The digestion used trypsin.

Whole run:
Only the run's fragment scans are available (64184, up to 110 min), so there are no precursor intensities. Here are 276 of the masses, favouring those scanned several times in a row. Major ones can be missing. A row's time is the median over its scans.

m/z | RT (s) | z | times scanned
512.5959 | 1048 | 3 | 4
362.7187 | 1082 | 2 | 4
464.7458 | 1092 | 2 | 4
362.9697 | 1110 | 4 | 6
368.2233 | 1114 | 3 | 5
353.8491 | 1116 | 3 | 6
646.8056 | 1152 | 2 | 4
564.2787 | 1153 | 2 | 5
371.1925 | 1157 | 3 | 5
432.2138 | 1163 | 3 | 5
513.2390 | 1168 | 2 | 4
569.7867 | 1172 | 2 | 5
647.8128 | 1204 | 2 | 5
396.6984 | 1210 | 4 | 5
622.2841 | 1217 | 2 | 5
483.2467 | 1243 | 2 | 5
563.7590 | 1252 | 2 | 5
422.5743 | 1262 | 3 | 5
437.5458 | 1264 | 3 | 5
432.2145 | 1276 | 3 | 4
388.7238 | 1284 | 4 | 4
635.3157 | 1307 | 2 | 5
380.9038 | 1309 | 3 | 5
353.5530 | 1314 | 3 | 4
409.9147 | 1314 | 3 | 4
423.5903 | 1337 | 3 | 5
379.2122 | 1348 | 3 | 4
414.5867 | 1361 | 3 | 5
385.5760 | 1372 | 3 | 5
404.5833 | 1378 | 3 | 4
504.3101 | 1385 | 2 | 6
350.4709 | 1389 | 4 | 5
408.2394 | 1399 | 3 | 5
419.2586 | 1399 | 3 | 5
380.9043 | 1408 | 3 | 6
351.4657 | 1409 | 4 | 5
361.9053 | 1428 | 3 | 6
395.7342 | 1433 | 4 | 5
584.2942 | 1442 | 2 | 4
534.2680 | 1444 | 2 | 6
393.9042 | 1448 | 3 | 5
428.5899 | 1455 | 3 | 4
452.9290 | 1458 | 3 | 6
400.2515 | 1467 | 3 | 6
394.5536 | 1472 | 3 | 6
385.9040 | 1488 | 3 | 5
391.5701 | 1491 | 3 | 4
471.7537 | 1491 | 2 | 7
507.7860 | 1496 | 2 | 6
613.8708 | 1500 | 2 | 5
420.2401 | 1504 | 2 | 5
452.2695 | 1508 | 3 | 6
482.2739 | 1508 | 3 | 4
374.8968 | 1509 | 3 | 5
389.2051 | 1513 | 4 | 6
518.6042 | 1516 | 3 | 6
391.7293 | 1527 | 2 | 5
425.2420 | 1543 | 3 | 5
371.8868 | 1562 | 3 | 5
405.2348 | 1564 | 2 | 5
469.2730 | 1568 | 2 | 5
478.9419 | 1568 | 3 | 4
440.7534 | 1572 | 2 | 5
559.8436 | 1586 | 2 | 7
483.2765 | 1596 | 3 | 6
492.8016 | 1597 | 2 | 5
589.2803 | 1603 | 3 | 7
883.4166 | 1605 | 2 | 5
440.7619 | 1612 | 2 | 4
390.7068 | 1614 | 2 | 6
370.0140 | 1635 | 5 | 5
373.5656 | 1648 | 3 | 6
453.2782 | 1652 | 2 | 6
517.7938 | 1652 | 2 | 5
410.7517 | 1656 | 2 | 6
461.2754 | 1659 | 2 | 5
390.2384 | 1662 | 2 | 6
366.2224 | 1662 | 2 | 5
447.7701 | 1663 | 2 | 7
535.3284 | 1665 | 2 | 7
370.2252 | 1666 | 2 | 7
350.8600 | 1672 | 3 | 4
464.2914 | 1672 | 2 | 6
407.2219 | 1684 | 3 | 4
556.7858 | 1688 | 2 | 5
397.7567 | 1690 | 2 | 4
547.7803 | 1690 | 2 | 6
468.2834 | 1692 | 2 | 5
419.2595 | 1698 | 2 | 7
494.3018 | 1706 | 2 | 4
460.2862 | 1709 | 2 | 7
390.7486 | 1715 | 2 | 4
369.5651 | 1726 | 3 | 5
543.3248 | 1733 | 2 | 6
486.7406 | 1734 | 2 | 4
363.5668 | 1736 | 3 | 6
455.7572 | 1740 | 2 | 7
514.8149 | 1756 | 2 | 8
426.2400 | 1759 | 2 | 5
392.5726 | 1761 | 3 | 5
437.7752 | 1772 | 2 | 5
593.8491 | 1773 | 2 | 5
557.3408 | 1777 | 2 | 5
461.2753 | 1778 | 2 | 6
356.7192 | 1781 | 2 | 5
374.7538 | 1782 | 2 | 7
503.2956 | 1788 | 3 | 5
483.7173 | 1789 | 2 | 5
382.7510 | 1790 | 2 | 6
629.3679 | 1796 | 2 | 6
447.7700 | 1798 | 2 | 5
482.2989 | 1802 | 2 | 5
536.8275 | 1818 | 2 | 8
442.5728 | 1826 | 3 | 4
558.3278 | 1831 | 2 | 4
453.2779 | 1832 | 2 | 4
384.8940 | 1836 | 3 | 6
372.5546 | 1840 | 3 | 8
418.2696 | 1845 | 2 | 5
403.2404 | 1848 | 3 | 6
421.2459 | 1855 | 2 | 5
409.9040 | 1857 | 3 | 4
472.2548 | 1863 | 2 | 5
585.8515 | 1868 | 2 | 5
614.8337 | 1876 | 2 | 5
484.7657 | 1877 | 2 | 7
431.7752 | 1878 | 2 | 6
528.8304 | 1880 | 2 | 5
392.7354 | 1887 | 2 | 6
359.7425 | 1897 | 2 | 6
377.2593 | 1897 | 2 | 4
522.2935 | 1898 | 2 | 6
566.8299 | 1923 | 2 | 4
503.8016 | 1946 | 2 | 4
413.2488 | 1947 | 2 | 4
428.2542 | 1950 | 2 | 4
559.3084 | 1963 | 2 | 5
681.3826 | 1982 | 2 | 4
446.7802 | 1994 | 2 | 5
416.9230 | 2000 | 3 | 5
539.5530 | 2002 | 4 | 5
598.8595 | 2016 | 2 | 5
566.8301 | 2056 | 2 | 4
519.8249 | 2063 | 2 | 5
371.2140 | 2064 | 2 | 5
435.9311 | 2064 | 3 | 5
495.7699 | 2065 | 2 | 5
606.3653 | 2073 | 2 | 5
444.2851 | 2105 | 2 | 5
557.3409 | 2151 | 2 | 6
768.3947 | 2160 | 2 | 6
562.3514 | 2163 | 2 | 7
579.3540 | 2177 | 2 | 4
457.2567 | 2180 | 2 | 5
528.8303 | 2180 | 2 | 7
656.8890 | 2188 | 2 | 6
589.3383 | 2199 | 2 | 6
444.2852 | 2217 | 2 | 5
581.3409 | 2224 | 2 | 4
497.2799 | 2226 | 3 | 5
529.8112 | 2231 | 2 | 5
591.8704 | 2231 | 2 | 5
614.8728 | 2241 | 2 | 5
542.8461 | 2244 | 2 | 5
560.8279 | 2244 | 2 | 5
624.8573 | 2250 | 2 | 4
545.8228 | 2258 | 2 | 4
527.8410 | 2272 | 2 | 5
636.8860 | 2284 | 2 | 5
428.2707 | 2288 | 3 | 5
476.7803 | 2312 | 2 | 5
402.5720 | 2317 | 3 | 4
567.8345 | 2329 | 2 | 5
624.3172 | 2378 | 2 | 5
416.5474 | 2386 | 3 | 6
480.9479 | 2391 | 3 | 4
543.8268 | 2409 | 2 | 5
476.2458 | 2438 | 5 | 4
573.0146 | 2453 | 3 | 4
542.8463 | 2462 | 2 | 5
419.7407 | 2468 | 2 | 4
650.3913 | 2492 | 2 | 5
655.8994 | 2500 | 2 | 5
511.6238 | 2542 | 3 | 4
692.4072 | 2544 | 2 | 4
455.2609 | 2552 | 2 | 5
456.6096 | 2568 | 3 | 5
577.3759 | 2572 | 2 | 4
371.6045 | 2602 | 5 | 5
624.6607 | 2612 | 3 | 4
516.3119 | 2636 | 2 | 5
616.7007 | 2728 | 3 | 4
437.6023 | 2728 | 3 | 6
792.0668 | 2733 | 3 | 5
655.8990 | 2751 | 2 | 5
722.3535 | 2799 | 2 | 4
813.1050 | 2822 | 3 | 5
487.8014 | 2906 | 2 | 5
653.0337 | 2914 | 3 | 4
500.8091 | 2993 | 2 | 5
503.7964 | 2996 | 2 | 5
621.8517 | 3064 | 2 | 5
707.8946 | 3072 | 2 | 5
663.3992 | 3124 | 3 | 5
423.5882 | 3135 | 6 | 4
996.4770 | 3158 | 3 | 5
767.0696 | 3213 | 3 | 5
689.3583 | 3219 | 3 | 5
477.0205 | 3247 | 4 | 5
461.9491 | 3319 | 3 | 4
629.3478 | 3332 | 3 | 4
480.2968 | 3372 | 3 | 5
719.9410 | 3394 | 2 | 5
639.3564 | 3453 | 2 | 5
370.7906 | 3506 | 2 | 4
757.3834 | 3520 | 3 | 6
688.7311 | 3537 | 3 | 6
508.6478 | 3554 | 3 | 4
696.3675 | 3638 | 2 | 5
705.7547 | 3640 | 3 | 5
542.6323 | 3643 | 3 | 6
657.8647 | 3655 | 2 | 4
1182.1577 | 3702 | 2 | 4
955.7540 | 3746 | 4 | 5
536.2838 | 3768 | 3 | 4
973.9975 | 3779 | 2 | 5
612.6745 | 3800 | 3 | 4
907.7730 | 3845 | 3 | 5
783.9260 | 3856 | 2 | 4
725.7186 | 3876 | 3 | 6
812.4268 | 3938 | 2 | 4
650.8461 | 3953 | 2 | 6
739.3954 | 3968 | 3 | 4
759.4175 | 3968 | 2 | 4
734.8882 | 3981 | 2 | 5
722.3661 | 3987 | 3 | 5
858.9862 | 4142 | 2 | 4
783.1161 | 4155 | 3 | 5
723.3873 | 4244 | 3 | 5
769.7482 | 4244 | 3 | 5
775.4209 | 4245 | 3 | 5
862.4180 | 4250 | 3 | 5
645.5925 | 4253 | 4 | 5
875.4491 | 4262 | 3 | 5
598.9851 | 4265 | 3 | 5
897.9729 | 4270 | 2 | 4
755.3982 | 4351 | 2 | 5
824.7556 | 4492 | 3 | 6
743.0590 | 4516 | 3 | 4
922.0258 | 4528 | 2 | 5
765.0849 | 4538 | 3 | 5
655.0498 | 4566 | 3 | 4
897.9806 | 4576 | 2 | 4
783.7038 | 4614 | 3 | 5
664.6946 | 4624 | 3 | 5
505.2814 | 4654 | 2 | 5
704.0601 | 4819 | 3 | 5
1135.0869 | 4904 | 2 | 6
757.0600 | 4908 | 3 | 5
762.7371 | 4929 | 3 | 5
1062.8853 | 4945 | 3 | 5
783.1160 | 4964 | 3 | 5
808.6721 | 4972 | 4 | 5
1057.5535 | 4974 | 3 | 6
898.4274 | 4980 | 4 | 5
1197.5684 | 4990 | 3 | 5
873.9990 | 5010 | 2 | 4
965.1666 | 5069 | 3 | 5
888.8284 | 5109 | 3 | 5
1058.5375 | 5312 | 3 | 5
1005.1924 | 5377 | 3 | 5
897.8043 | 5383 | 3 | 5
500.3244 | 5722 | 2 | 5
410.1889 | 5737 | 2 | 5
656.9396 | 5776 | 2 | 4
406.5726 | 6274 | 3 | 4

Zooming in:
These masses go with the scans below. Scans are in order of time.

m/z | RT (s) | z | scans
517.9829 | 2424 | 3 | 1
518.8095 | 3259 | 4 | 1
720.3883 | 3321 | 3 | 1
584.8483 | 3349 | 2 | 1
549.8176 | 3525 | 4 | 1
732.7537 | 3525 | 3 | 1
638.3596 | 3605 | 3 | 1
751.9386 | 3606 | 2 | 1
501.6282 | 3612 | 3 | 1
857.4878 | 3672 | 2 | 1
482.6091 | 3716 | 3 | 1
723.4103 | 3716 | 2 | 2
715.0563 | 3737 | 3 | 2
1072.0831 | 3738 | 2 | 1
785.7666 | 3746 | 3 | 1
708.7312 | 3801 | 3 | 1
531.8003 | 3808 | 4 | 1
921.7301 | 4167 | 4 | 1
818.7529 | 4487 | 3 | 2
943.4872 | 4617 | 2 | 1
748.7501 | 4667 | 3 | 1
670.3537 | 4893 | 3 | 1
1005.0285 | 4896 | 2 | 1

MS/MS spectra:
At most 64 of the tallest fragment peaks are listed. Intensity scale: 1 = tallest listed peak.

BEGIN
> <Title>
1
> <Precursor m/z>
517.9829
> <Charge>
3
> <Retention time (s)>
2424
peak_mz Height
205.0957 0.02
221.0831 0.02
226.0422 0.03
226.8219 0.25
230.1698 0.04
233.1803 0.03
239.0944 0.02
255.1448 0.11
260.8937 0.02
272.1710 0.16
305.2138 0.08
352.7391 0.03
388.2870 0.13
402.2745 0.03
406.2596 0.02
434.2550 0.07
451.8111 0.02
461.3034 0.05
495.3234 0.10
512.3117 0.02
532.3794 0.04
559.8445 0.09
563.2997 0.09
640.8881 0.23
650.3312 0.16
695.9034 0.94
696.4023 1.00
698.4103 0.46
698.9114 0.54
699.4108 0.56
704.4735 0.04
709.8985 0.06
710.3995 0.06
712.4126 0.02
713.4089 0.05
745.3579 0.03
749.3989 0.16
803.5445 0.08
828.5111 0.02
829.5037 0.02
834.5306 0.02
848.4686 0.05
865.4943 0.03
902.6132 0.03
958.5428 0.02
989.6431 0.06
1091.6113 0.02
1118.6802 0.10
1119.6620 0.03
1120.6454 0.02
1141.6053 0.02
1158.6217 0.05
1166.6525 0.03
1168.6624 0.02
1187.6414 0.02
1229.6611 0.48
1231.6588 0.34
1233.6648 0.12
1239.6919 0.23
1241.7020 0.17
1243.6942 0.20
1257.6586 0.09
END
Peptide call: (+304.21)-EESVVK(+304.21)PR - very strong
Marked peaks: 255.1448 y2-NH3; 272.1710 y2; 305.2138 tag ion; 352.7391 y3^2+; 402.2745 y4^2+; 406.2596 a1; 434.2550 b1; 451.8111 y5^2+; 495.3234 y6^2+; 512.3117 p-NH3^3+; 559.8445 y7^2+; 563.2997 b2; 640.8881 b6^2+; 650.3312 b3; 704.4735 y3; 749.3989 b4; 803.5445 y4; 848.4686 b5; 902.6132 y5; 989.6431 y6; 1118.6802 y7

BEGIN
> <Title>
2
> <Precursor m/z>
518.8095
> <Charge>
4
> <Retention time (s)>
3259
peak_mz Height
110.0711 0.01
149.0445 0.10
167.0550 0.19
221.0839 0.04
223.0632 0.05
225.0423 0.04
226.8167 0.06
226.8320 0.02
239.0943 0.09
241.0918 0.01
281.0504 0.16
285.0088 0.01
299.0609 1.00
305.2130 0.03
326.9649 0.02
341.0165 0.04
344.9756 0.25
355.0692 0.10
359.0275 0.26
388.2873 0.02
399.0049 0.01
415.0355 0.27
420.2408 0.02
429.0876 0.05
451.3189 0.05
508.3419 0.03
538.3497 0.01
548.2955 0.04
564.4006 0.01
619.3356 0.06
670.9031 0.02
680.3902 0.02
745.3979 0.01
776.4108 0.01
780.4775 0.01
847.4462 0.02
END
Peptide call: (+304.21)-DQAIDLK(+304.21)NDK(+304.21) - strong
Marked peaks: 305.2130 tag ion; 420.2408 b1; 451.3189 y1; 548.2955 b2; 619.3356 b3; 670.9031 y6^2+; 680.3902 y3; 847.4462 b5

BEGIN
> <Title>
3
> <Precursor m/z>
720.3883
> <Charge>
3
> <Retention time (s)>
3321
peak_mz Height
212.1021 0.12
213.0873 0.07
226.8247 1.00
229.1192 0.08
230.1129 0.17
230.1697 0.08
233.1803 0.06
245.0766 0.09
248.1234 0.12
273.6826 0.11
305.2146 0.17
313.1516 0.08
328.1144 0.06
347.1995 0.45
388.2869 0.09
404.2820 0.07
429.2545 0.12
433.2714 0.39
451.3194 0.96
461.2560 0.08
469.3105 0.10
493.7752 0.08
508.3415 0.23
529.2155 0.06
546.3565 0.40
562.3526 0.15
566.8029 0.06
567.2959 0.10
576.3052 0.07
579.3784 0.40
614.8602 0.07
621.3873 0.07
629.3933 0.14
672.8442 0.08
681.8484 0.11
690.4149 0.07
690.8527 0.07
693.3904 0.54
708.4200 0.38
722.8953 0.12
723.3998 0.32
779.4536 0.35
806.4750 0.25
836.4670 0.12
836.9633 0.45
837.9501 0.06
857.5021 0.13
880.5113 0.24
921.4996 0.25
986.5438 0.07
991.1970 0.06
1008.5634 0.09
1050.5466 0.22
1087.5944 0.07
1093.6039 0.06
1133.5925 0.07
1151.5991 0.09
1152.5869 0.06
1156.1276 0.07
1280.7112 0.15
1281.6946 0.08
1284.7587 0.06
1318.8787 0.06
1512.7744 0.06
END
Peptide call: (+304.21)-QLM(+15.99)LDETQTAEQK(+304.21) - very strong
Marked peaks: 212.1021 internal TQ-H2O; 229.1192 internal LD; 230.1129 internal TQ; 245.0766 internal DE; 305.2146 tag ion; 433.2714 b1; 451.3194 y1; 546.3565 b2; 562.3526 y2-NH3; 579.3784 y2; 629.3933 b3-CH4SO; 690.4149 y3-H2O; 693.3904 b3; 708.4200 y3; 779.4536 y4; 806.4750 b4; 857.5021 b5-CH4SO; 880.5113 y5; 921.4996 b5; 986.5438 b6-CH4SO; 1008.5634 y6; 1050.5466 b6; 1087.5944 b7-CH4SO; 1133.5925 b7-H2O; 1151.5991 b7

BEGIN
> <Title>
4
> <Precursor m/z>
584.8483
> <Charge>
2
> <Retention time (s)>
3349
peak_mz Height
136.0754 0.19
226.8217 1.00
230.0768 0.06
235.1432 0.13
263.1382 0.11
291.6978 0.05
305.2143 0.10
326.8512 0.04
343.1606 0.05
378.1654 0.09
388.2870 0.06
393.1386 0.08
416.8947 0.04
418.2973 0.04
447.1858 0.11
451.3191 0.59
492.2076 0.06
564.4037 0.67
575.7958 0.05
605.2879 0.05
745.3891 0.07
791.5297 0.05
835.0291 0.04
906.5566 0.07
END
Peptide call: VYDNILK(+304.21) - very strong
Marked peaks: 136.0754 imm. Y; 230.0768 internal DN; 235.1432 a2; 263.1382 b2; 305.2143 tag ion; 343.1606 internal DNI; 378.1654 b3; 393.1386 internal YDN; 451.3191 y1; 492.2076 b4; 564.4037 y2; 605.2879 b5; 791.5297 y4; 906.5566 y5

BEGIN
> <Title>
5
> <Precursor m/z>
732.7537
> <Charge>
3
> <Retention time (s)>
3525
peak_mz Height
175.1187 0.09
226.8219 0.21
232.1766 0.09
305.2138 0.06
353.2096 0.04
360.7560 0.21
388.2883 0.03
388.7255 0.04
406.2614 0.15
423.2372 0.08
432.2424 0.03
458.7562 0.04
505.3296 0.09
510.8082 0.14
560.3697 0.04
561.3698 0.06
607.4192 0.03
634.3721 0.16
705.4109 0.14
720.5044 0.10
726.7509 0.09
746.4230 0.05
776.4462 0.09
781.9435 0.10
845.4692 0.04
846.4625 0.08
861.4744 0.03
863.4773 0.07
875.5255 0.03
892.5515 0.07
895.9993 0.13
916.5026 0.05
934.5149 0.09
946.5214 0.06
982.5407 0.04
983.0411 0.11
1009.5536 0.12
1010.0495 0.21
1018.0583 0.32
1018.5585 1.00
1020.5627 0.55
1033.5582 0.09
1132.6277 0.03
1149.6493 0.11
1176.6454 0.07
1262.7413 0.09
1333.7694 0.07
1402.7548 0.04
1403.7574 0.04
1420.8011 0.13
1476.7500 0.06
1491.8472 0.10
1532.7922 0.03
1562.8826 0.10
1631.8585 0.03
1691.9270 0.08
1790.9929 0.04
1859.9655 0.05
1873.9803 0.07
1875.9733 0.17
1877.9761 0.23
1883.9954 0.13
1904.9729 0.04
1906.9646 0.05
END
Peptide call: (+304.21)-TVEAASALEQGDLK(+304.21)R - very strong
Marked peaks: 175.1187 y1; 305.2138 tag ion; 360.7560 y3^2+; 406.2614 b1; 505.3296 b2; 510.8082 y6^2+; 607.4192 y2; 634.3721 b3; 705.4109 b4; 720.5044 y3; 726.7509 p-H2O^3+; 746.4230 y11^2+; 776.4462 b5; 781.9435 y12^2+; 845.4692 b6-H2O; 846.4625 y13^2+; 863.4773 b6; 875.5255 y5-NH3; 892.5515 y5; 895.9993 y14^2+; 916.5026 b7-H2O; 934.5149 b7; 1132.6277 y7-NH3; 1149.6493 y7; 1176.6454 b9; 1262.7413 y8; 1333.7694 y9; 1420.8011 y10; 1476.7500 b12; 1491.8472 y11; 1562.8826 y12; 1691.9270 y13; 1790.9929 y14

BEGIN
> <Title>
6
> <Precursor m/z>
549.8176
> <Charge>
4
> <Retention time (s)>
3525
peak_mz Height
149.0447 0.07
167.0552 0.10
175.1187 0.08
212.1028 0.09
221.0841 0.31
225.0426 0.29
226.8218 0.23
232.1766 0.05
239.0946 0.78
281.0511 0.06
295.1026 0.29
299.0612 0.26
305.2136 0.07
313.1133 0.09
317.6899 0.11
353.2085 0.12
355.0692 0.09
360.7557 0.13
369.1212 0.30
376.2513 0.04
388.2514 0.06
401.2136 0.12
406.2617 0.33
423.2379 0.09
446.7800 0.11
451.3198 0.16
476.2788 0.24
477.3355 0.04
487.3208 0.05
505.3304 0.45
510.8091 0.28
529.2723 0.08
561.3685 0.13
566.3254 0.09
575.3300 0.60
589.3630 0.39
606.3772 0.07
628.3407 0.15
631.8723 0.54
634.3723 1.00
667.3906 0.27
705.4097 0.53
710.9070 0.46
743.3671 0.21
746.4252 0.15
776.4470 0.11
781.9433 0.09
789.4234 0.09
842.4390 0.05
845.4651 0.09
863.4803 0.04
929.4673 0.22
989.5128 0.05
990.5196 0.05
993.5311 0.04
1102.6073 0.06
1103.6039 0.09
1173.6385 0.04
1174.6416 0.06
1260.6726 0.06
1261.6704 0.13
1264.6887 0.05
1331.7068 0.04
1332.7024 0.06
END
Same neutral mass as scan 5, at another charge and at about the same time. Recurring here: scan 5's b4, b5, b6, y1, y3^2+, y6^2+, y11^2+ and y12^2+.
Peptide call: (+304.21)-TVEAASALEQGDLK(+304.21)R - very strong
Marked peaks: 175.1187 y1; 305.2136 tag ion; 360.7557 y3^2+; 406.2617 b1; 446.7800 y5^2+; 477.3355 a2; 487.3208 b2-H2O; 505.3304 b2; 510.8091 y6^2+; 566.3254 y7-H2O^2+; 575.3300 y7^2+; 606.3772 a3; 631.8723 y8^2+; 634.3723 b3; 667.3906 y9^2+; 705.4097 b4; 710.9070 y10^2+; 746.4252 y11^2+; 776.4470 b5; 781.9433 y12^2+; 845.4651 b6-H2O; 863.4803 b6
Looks chimeric with: (+304.21)-GNLMSVDVQPER/3 at m/z 550.29, with 401.2136 y3; 476.2788 b2; 529.2723 y4; 589.3630 b3; 628.3407 y5; 743.3671 y6; 842.4390 y7; 929.4673 y8

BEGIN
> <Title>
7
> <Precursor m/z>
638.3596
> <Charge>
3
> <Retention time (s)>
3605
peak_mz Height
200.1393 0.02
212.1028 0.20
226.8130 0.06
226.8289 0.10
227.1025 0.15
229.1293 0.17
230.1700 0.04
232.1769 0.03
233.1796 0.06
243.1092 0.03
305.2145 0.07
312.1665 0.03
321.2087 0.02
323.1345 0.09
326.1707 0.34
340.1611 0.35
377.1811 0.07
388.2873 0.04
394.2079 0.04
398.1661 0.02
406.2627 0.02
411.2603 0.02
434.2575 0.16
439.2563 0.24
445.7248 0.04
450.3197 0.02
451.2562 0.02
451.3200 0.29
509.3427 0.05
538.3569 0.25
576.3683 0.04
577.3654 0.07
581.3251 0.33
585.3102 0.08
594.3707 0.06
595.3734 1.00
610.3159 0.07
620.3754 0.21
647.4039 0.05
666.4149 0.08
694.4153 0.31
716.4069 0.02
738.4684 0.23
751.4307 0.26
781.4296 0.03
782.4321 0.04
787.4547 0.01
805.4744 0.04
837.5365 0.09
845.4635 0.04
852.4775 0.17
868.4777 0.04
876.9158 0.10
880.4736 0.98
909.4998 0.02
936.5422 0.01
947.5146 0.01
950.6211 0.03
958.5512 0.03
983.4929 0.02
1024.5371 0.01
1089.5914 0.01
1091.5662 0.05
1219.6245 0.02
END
Peptide call: (+304.21)-EFIGEPNQVGSK(+304.21) - very strong
Marked peaks: 212.1028 internal PN; 227.1025 internal EP; 243.1092 internal NQ; 305.2145 tag ion; 340.1611 internal PNQ; 398.1661 internal GEPN; 406.2627 a1; 434.2575 b1; 451.3200 y1; 538.3569 y2; 577.3654 y3-H2O; 581.3251 b2; 595.3734 y3; 666.4149 a3; 694.4153 b3; 751.4307 b4; 805.4744 y5-NH3; 852.4775 a5; 880.4736 b5; 936.5422 y6; 1091.5662 b7; 1219.6245 b8

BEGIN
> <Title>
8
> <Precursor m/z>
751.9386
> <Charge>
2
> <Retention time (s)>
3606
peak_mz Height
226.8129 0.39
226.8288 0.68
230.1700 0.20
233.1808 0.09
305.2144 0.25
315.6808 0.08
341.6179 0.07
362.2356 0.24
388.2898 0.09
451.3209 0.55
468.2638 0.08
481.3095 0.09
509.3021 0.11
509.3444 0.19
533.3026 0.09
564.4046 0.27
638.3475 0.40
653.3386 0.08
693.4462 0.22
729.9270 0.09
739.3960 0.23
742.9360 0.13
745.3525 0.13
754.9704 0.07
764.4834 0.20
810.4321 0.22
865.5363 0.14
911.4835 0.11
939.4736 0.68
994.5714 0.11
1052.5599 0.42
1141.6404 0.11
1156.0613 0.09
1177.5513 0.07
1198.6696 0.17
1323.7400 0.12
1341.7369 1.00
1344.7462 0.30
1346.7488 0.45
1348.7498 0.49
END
Peptide call: (+304.21)-GFETAEIK(+304.21) - very strong
Marked peaks: 305.2144 tag ion; 362.2356 b1; 451.3209 y1; 481.3095 a2; 509.3021 b2; 564.4046 y2; 638.3475 b3; 693.4462 y3; 739.3960 b4; 742.9360 p-H2O^2+; 764.4834 y4; 810.4321 b5; 865.5363 y5; 911.4835 a6; 939.4736 b6; 994.5714 y6; 1052.5599 b7; 1141.6404 y7

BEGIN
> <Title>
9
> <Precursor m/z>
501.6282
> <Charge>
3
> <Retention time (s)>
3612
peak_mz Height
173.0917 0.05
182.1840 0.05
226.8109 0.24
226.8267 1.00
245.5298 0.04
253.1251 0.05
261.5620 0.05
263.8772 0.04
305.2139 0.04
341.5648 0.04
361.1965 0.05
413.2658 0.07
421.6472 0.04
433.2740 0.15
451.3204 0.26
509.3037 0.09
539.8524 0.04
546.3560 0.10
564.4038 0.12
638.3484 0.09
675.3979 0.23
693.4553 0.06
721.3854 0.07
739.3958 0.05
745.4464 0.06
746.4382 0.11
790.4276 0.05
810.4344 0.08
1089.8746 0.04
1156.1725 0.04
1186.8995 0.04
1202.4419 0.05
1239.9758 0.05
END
The same neutral mass as scan 8, at another charge and at about the same time. The peaks in common include scan 8's b2, b3, b4, b5, y1, y2 and y3.
Peptide call: (+304.21)-GFETAEIK(+304.21) - very strong
Marked peaks: 305.2139 tag ion; 433.2740 y5^2+; 451.3204 y1; 509.3037 b2; 564.4038 y2; 638.3484 b3; 693.4553 y3; 721.3854 b4-H2O; 739.3958 b4; 810.4344 b5

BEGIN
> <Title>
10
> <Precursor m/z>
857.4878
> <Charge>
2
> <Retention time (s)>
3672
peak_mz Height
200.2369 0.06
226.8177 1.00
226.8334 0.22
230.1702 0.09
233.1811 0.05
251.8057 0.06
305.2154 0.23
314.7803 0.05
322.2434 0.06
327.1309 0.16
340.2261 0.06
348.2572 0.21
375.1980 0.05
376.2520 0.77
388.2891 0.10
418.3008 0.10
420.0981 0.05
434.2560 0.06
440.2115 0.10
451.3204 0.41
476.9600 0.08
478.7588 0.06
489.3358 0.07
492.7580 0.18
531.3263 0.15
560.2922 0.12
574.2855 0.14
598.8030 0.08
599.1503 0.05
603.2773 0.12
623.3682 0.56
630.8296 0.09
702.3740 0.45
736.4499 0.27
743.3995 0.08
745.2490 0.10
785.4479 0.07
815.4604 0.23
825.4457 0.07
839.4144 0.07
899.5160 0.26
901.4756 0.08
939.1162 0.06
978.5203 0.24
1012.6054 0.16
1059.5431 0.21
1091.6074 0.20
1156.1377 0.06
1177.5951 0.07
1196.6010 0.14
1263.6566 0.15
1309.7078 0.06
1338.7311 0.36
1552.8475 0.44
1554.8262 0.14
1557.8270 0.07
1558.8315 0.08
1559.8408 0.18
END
Peptide call: (+304.21)-APNDIYIGDK(+304.21) - very strong
Marked peaks: 305.2154 tag ion; 327.1309 internal PND; 348.2572 a1; 376.2520 b1; 440.2115 internal PNDI; 451.3204 y1; 603.2773 internal PNDIY; 623.3682 y3; 702.3740 b4; 736.4499 y4; 815.4604 b5; 899.5160 y5; 978.5203 b6; 1012.6054 y6; 1091.6074 b7; 1263.6566 b9; 1338.7311 y9

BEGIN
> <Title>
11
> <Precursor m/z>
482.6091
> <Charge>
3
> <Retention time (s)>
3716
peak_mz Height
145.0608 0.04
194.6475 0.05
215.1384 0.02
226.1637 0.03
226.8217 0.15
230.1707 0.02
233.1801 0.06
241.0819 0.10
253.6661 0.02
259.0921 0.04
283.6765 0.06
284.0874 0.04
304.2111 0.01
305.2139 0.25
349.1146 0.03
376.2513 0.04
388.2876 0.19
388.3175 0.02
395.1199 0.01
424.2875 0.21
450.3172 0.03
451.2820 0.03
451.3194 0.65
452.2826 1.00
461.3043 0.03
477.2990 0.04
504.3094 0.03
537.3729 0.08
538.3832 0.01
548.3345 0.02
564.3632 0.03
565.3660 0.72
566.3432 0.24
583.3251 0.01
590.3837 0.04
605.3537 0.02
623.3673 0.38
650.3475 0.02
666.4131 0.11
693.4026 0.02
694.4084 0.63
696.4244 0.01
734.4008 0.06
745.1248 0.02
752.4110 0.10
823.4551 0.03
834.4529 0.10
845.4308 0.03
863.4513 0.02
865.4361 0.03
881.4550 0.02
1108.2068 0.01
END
Peptide call: (+304.21)-FLEEGDK(+304.21) - very strong
Marked peaks: 226.1637 y1^2+; 241.0819 internal EE-H2O; 259.0921 internal EE; 283.6765 y2^2+; 305.2139 tag ion; 424.2875 a1; 451.3194 y1; 452.2826 b1; 537.3729 a2; 548.3345 y2-H2O; 565.3660 b2; 566.3432 y2; 605.3537 y3-H2O; 623.3673 y3; 666.4131 a3; 694.4084 b3; 734.4008 y4-H2O; 752.4110 y4; 823.4551 b4; 881.4550 y5

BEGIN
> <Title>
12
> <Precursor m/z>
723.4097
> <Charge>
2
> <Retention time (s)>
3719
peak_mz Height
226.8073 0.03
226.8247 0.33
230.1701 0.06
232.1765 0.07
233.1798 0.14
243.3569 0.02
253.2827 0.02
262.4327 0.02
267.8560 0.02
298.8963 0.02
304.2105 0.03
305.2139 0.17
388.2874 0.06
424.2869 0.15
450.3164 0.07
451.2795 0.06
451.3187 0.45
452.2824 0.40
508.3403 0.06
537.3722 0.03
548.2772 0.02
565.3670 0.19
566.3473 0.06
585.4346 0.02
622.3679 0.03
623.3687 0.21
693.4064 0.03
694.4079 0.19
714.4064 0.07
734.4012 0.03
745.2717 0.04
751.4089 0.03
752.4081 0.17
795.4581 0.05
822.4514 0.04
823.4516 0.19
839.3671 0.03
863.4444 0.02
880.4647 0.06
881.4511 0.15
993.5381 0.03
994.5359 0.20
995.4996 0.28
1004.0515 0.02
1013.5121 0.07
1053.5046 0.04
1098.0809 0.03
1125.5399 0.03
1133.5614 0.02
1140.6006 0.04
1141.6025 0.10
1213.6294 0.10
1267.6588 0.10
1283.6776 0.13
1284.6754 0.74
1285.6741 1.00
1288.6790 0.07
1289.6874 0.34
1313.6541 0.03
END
Same neutral mass as scan 11, in a different charge state and at about the same time. Recurring here: scan 11's b2, b3, b4, y1, y2, y3, y4 and y5.
Peptide call: (+304.21)-FLEEGDK(+304.21) - very strong
Marked peaks: 305.2139 tag ion; 424.2869 a1; 451.3187 y1; 452.2824 b1; 537.3722 a2; 565.3670 b2; 566.3473 y2; 623.3687 y3; 694.4079 b3; 714.4064 p-H2O^2+; 734.4012 y4-H2O; 752.4081 y4; 795.4581 a4; 823.4516 b4; 863.4444 y5-H2O; 880.4647 b5; 881.4511 y5; 994.5359 y6; 995.4996 b6

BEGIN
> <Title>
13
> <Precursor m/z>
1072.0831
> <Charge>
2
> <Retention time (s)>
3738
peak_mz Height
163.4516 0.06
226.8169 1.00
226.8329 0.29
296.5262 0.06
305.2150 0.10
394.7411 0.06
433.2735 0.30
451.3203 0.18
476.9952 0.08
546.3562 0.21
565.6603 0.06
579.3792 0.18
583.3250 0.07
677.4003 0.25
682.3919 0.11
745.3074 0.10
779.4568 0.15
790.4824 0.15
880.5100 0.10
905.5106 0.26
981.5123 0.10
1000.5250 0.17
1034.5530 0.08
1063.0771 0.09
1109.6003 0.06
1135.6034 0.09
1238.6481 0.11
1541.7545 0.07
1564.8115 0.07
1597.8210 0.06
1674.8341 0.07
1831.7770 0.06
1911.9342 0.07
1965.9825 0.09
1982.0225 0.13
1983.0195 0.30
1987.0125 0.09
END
Against scan 3, the neutral mass is about 15.99 Da lighter. Recurring here: that scan's b1, b2, y1, y2, y4 and y5. Moved by the same mass: scan 3's b3 to 677.4003, b4 to 790.4824, b5 to 905.5106, b6 to 1034.5530, b7 to 1135.6034.
Peptide call: (+304.21)-QLMLDETQTAEQK(+304.21) - very strong
Marked peaks: 305.2150 tag ion; 433.2735 b1; 451.3203 y1; 546.3562 b2; 579.3792 y2; 677.4003 b3; 779.4568 y4; 790.4824 b4; 880.5100 y5; 905.5106 b5; 1034.5530 b6; 1063.0771 p-H2O^2+; 1109.6003 y7; 1135.6034 b7; 1238.6481 y8; 1564.8115 b11; 1597.8210 y11; 1674.8341 b12-H2O

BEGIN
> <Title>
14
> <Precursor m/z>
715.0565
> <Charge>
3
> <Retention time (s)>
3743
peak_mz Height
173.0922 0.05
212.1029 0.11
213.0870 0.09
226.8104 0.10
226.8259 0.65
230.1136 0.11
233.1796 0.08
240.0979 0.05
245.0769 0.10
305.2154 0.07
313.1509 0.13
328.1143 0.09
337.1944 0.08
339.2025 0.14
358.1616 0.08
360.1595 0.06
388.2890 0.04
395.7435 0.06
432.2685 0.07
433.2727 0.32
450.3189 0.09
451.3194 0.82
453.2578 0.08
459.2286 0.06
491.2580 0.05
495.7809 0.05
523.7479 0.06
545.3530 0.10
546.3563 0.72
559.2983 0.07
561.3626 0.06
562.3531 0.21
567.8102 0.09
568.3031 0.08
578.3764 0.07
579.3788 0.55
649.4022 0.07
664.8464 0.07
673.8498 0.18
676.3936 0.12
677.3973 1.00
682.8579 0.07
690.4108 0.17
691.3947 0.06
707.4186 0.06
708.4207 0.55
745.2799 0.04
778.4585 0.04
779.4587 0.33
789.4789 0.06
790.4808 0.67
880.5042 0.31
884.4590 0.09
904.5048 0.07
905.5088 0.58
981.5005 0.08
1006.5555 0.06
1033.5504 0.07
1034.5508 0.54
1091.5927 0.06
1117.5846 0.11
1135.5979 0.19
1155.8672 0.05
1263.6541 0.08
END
Same neutral mass as scan 13, in a different charge state and at about the same time. The peaks in common include that scan's b4, b5, b6, b7, y1, y2, y4 and y5.
Peptide call: (+304.21)-QLMLDETQTAEQK(+304.21) - very strong
Marked peaks: 173.0922 internal TA; 212.1029 internal TQ-H2O; 230.1136 internal TQ; 245.0769 internal DE; 305.2154 tag ion; 358.1616 internal LDE; 360.1595 internal MLD; 433.2727 b1; 451.3194 y1; 495.7809 y6-H2O^2+; 546.3563 b2; 562.3531 y2-NH3; 579.3788 y2; 649.4022 a3; 677.3973 b3; 690.4108 y3-H2O; 691.3947 y3-NH3; 708.4207 y3; 779.4587 y4; 790.4808 b4; 880.5042 y5; 905.5088 b5; 1006.5555 a6; 1034.5508 b6; 1091.5927 y7-H2O; 1117.5846 b7-H2O; 1135.5979 b7; 1263.6541 b8

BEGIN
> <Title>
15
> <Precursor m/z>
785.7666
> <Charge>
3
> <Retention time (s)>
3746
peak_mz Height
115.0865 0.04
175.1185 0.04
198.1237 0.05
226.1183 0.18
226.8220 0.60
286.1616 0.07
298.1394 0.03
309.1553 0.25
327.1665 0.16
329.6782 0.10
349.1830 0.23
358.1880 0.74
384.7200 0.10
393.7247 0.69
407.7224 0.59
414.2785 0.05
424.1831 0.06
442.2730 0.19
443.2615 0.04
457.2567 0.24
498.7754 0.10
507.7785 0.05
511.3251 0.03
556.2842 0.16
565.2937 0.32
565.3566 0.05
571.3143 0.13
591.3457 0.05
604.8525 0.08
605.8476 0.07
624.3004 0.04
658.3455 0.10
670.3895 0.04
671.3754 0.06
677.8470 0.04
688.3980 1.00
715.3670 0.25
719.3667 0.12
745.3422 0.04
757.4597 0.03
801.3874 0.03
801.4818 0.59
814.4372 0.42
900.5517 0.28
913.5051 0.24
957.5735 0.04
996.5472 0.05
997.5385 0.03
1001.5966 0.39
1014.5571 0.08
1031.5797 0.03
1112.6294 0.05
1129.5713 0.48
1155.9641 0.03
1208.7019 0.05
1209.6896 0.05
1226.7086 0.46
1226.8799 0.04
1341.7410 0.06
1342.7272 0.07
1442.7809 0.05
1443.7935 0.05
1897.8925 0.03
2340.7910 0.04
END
Peptide call: (+304.21)-HESGVVTDPQTVLPTTTLR - very strong
Marked peaks: 175.1185 y1; 198.1237 internal PQ-CO; 226.1183 internal PQ; 286.1616 b2^2+; 309.1553 internal PQT-H2O; 327.1665 internal PQT; 329.6782 b3^2+; 349.1830 b4-H2O^2+; 358.1880 b4^2+; 407.7224 b5^2+; 414.2785 a1; 442.2730 b1; 457.2567 b6^2+; 498.7754 b7-H2O^2+; 507.7785 b7^2+; 556.2842 b8-H2O^2+; 565.2937 b8^2+; 571.3143 b2; 591.3457 y5; 604.8525 y11-H2O^2+; 658.3455 b3; 670.3895 y6-H2O; 671.3754 y12^2+; 677.8470 b10^2+; 688.3980 y6; 715.3670 b4; 719.3667 b11-H2O^2+; 801.4818 y7; 814.4372 b5; 900.5517 y8; 913.5051 b6; 996.5472 b7-H2O; 1001.5966 y9; 1014.5571 b7; 1112.6294 y10-NH3; 1129.5713 b8; 1208.7019 y11-H2O; 1209.6896 y11-NH3; 1226.7086 y11; 1341.7410 y12; 1442.7809 y13; 1443.7935 y13 isotope

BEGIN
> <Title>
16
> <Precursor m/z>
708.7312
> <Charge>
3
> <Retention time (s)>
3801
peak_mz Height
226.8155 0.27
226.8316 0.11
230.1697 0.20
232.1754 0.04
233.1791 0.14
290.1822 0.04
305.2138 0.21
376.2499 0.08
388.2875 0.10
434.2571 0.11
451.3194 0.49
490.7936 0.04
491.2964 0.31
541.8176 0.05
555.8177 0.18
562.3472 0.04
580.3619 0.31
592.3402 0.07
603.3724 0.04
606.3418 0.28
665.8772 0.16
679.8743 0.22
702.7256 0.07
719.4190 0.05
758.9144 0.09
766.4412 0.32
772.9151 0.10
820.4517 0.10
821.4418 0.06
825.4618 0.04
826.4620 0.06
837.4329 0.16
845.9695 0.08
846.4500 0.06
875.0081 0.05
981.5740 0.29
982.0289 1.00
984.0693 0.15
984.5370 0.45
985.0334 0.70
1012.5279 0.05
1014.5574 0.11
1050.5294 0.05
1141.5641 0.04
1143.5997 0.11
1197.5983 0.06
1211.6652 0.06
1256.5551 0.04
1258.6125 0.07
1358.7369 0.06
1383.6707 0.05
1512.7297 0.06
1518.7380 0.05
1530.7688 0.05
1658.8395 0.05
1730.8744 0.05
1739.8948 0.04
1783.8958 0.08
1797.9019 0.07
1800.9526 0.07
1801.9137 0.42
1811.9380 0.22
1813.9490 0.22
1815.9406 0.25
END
Peptide call: (+304.21)-EK(+304.21)DETFWEK(+304.21) - very strong
Marked peaks: 305.2138 tag ion; 434.2571 b1; 451.3194 y1; 491.2964 b3^2+; 555.8177 b4^2+; 562.3472 y2-H2O; 580.3619 y2; 606.3418 b5^2+; 679.8743 b6^2+; 702.7256 p-H2O^3+; 766.4412 y3; 772.9151 b7^2+; 837.4329 b8^2+; 845.9695 y8^2+; 1014.5574 y5; 1143.5997 y6; 1211.6652 b5; 1358.7369 b6

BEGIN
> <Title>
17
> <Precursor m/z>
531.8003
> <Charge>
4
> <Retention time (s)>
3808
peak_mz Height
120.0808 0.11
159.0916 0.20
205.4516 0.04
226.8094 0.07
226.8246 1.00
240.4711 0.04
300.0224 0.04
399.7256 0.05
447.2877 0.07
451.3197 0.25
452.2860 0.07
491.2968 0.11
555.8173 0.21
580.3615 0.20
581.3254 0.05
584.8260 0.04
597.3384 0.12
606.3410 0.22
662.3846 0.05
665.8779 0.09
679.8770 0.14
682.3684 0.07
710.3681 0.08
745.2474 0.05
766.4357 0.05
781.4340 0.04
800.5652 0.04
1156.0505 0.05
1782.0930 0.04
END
The same neutral mass as scan 16, at another charge and at about the same time. The peaks in common include scan 16's b3^2+, b4^2+, b5^2+, b6^2+, y1, y2 and y3.
Peptide call: (+304.21)-EK(+304.21)DETFWEK(+304.21) - very strong
Marked peaks: 120.0808 imm. F; 159.0916 imm. W; 451.3197 y1; 491.2968 b3^2+; 555.8173 b4^2+; 580.3615 y2; 597.3384 b5-H2O^2+; 606.3410 b5^2+; 679.8770 b6^2+; 766.4357 y3

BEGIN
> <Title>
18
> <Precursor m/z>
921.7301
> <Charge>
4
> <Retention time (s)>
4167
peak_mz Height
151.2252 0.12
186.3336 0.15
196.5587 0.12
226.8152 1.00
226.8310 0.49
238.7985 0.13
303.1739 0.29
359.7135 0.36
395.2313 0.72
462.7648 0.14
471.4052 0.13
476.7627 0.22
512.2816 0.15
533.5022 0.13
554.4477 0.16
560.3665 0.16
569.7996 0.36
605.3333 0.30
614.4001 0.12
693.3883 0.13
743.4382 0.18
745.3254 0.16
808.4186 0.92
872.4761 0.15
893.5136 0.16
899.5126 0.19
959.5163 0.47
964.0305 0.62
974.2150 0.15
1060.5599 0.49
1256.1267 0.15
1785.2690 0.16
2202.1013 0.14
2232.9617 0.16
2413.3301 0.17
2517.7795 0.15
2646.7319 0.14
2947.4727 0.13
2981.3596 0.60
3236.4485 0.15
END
Peptide call: (+304.21)-YHLAYANVK(+304.21)EEPEAGDDITSQ(+0.98)EVVLGAR - very strong
Marked peaks: 303.1739 y3; 359.7135 b3^2+; 395.2313 b4^2+; 476.7627 b5^2+; 512.2816 b6^2+; 605.3333 b2; 614.4001 y6; 743.4382 y7; 872.4761 y8; 899.5126 b10^2+; 959.5163 y9; 964.0305 b11^2+; 1060.5599 y10; 1256.1267 b17^2+

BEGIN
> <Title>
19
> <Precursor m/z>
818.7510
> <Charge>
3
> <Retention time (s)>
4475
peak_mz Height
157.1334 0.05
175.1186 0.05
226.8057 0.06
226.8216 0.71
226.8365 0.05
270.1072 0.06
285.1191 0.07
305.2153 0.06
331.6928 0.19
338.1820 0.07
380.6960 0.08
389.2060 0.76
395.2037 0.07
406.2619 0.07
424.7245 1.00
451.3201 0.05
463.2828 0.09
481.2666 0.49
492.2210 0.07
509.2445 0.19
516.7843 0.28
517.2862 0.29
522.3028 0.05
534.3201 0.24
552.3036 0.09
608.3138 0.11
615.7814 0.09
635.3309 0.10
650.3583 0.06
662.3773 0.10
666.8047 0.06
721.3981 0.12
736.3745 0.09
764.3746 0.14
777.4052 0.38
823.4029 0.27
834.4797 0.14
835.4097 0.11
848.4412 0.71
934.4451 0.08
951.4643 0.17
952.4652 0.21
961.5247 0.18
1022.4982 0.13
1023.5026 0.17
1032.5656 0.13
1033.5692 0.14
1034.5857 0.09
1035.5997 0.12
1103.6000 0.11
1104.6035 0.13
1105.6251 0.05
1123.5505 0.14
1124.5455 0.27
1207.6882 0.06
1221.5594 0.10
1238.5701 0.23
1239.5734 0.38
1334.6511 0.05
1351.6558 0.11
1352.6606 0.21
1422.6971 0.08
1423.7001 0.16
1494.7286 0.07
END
Peptide call: (+304.21)-TGAQDALAAIDTAQSQVNGYR - strong
Marked peaks: 175.1186 y1; 305.2153 tag ion; 338.1820 y2; 395.2037 y3; 406.2619 b1; 463.2828 b2; 492.2210 y4-NH3; 509.2445 y4; 534.3201 b3; 608.3138 y5; 662.3773 b4; 736.3745 y6; 777.4052 b5; 823.4029 y7; 848.4412 b6; 934.4451 y8-NH3; 951.4643 y8; 952.4652 y18-NH3^2+; 961.5247 b7; 1022.4982 y9; 1032.5656 b8; 1033.5692 b8 isotope; 1103.6000 b9; 1104.6035 b9 isotope; 1123.5505 y10; 1238.5701 y11; 1351.6558 y12; 1422.6971 y13

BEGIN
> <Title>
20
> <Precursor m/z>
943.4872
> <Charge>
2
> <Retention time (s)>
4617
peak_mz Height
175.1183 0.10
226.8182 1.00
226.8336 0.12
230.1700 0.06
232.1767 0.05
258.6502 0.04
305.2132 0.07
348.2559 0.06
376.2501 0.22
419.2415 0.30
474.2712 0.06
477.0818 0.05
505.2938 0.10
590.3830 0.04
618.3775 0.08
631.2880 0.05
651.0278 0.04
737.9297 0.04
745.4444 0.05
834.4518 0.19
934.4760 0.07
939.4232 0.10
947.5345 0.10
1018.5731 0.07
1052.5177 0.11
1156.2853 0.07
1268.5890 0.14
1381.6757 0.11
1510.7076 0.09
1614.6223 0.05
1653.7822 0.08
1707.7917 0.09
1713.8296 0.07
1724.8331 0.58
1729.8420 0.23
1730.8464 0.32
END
Peptide call: (+304.21)-AELSELAGYNDMIR - very strong
Marked peaks: 175.1183 y1; 305.2132 tag ion; 348.2559 a1; 376.2501 b1; 419.2415 y3; 505.2938 b2; 590.3830 a3; 618.3775 b3; 631.2880 y5-NH3; 834.4518 b5; 934.4760 p-H2O^2+; 947.5345 b6; 1018.5731 b7; 1052.5177 y9; 1268.5890 y11; 1381.6757 y12; 1510.7076 y13

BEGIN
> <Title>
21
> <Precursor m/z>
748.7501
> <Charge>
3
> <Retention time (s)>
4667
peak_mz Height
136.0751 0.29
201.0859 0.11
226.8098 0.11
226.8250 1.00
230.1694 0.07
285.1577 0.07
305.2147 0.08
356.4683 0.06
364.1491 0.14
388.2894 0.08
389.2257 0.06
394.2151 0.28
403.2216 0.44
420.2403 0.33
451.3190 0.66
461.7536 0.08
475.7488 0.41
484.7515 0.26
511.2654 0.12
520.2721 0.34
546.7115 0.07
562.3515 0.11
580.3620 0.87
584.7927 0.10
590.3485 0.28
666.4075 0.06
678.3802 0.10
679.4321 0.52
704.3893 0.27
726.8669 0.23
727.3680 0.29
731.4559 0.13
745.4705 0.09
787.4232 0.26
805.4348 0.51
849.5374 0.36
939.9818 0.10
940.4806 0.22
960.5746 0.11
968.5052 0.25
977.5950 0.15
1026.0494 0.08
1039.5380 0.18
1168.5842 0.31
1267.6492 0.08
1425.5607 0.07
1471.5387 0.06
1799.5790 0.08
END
Peptide call: (+304.21)-N(+0.98)GINTYAEVQGLVEK(+304.21) - very strong
Marked peaks: 136.0751 imm. Y; 201.0859 internal AE; 285.1577 internal GIN; 305.2147 tag ion; 364.1491 internal YAE; 420.2403 b1; 451.3190 y1; 562.3515 a3; 580.3620 y2; 590.3485 b3; 679.4321 y3; 704.3893 b4; 787.4232 b5-H2O; 805.4348 b5; 849.5374 y5; 960.5746 y6-NH3; 968.5052 b6; 977.5950 y6; 1039.5380 b7; 1168.5842 b8; 1267.6492 b9

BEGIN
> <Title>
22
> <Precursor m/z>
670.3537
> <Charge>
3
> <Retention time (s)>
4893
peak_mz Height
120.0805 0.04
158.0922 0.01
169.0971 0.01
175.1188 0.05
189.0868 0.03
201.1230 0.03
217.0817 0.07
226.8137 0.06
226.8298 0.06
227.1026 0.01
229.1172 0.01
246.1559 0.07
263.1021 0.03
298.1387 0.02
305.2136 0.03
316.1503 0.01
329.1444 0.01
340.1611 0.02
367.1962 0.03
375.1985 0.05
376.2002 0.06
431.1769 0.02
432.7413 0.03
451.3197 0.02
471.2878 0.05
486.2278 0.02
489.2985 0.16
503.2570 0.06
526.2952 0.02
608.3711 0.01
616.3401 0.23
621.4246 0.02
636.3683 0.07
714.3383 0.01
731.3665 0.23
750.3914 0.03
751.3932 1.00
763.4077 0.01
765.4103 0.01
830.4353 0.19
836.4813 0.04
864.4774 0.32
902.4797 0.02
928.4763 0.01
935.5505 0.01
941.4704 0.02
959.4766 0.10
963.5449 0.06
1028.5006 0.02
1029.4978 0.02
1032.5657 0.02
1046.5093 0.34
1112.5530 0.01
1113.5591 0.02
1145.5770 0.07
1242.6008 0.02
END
Peptide call: (+304.21)-PSFDIVSEVDLQEAR - very strong
Marked peaks: 120.0805 imm. F; 158.0922 y1-NH3; 175.1188 y1; 189.0868 internal SE-CO; 201.1230 internal DI-CO; 217.0817 internal SE; 229.1172 internal DI; 246.1559 y2; 263.1021 internal FD; 298.1387 internal VSE-H2O; 305.2136 tag ion; 316.1503 internal VSE; 329.1444 internal QEA; 375.1985 y3; 431.1769 internal SEVD; 471.2878 b2-H2O; 486.2278 y4-NH3; 489.2985 b2; 503.2570 y4; 608.3711 a3; 616.3401 y5; 636.3683 b3; 714.3383 y6-NH3; 731.3665 y6; 751.3932 b4; 830.4353 y7; 836.4813 a5; 864.4774 b5; 935.5505 a6; 941.4704 y8-H2O; 959.4766 y8; 963.5449 b6; 1028.5006 y9-H2O; 1029.4978 y9-H2O isotope; 1032.5657 b7-H2O; 1046.5093 y9; 1145.5770 y10

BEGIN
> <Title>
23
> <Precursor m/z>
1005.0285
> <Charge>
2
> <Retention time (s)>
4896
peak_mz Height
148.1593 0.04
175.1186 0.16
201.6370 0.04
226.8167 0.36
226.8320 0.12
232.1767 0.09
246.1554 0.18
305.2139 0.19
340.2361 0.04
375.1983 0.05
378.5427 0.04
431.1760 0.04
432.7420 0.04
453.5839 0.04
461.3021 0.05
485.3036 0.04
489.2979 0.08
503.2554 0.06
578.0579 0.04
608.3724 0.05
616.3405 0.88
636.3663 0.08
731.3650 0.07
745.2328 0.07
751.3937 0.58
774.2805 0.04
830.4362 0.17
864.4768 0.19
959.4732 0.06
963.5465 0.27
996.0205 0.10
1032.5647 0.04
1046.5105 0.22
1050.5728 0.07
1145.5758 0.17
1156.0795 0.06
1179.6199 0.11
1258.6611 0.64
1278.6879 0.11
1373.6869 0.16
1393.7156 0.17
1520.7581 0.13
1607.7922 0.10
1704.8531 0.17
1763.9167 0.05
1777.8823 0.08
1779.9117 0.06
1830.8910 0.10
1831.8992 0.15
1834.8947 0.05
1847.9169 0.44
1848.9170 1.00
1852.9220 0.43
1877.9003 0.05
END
The same neutral mass as scan 22, at another charge and at about the same time. Recurring here: scan 22's y3, y4, y5, y6, y7, y8, y9 and y10.
Peptide call: (+304.21)-PSFDIVSEVDLQEAR - very strong
Marked peaks: 175.1186 y1; 246.1554 y2; 305.2139 tag ion; 375.1983 y3; 431.1760 internal SEVD; 461.3021 a2; 489.2979 b2; 503.2554 y4; 608.3724 a3; 616.3405 y5; 636.3663 b3; 731.3650 y6; 751.3937 b4; 830.4362 y7; 864.4768 b5; 959.4732 y8; 963.5465 b6; 996.0205 p-H2O^2+; 1032.5647 b7-H2O; 1046.5105 y9; 1050.5728 b7; 1145.5758 y10; 1179.6199 b8; 1258.6611 y11; 1278.6879 b9; 1373.6869 y12; 1393.7156 b10; 1520.7581 y13; 1607.7922 y14

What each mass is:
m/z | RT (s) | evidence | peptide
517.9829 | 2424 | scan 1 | (+304.21)-EESVVK(+304.21)PR
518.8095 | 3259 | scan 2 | (+304.21)-DQAIDLK(+304.21)NDK(+304.21)
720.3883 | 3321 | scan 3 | (+304.21)-QLM(+15.99)LDETQTAEQK(+304.21)
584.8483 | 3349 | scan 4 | VYDNILK(+304.21)
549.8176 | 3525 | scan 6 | (+304.21)-TVEAASALEQGDLK(+304.21)R
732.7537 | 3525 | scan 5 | (+304.21)-TVEAASALEQGDLK(+304.21)R
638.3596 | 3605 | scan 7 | (+304.21)-EFIGEPNQVGSK(+304.21)
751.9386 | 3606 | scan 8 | (+304.21)-GFETAEIK(+304.21)
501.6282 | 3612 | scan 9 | (+304.21)-GFETAEIK(+304.21)
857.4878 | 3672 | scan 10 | (+304.21)-APNDIYIGDK(+304.21)
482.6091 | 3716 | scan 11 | (+304.21)-FLEEGDK(+304.21)
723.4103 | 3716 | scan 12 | (+304.21)-FLEEGDK(+304.21)
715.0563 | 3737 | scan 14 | (+304.21)-QLMLDETQTAEQK(+304.21)
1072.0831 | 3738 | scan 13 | (+304.21)-QLMLDETQTAEQK(+304.21)
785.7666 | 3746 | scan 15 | (+304.21)-HESGVVTDPQTVLPTTTLR
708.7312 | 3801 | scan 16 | (+304.21)-EK(+304.21)DETFWEK(+304.21)
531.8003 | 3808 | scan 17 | (+304.21)-EK(+304.21)DETFWEK(+304.21)
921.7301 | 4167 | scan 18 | (+304.21)-YHLAYANVK(+304.21)EEPEAGDDITSQ(+0.98)EVVLGAR
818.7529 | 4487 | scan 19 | (+304.21)-TGAQDALAAIDTAQSQVNGYR
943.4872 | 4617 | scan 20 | (+304.21)-AELSELAGYNDMIR
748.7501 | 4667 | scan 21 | (+304.21)-N(+0.98)GINTYAEVQGLVEK(+304.21)
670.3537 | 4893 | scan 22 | (+304.21)-PSFDIVSEVDLQEAR
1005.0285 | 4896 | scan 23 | (+304.21)-PSFDIVSEVDLQEAR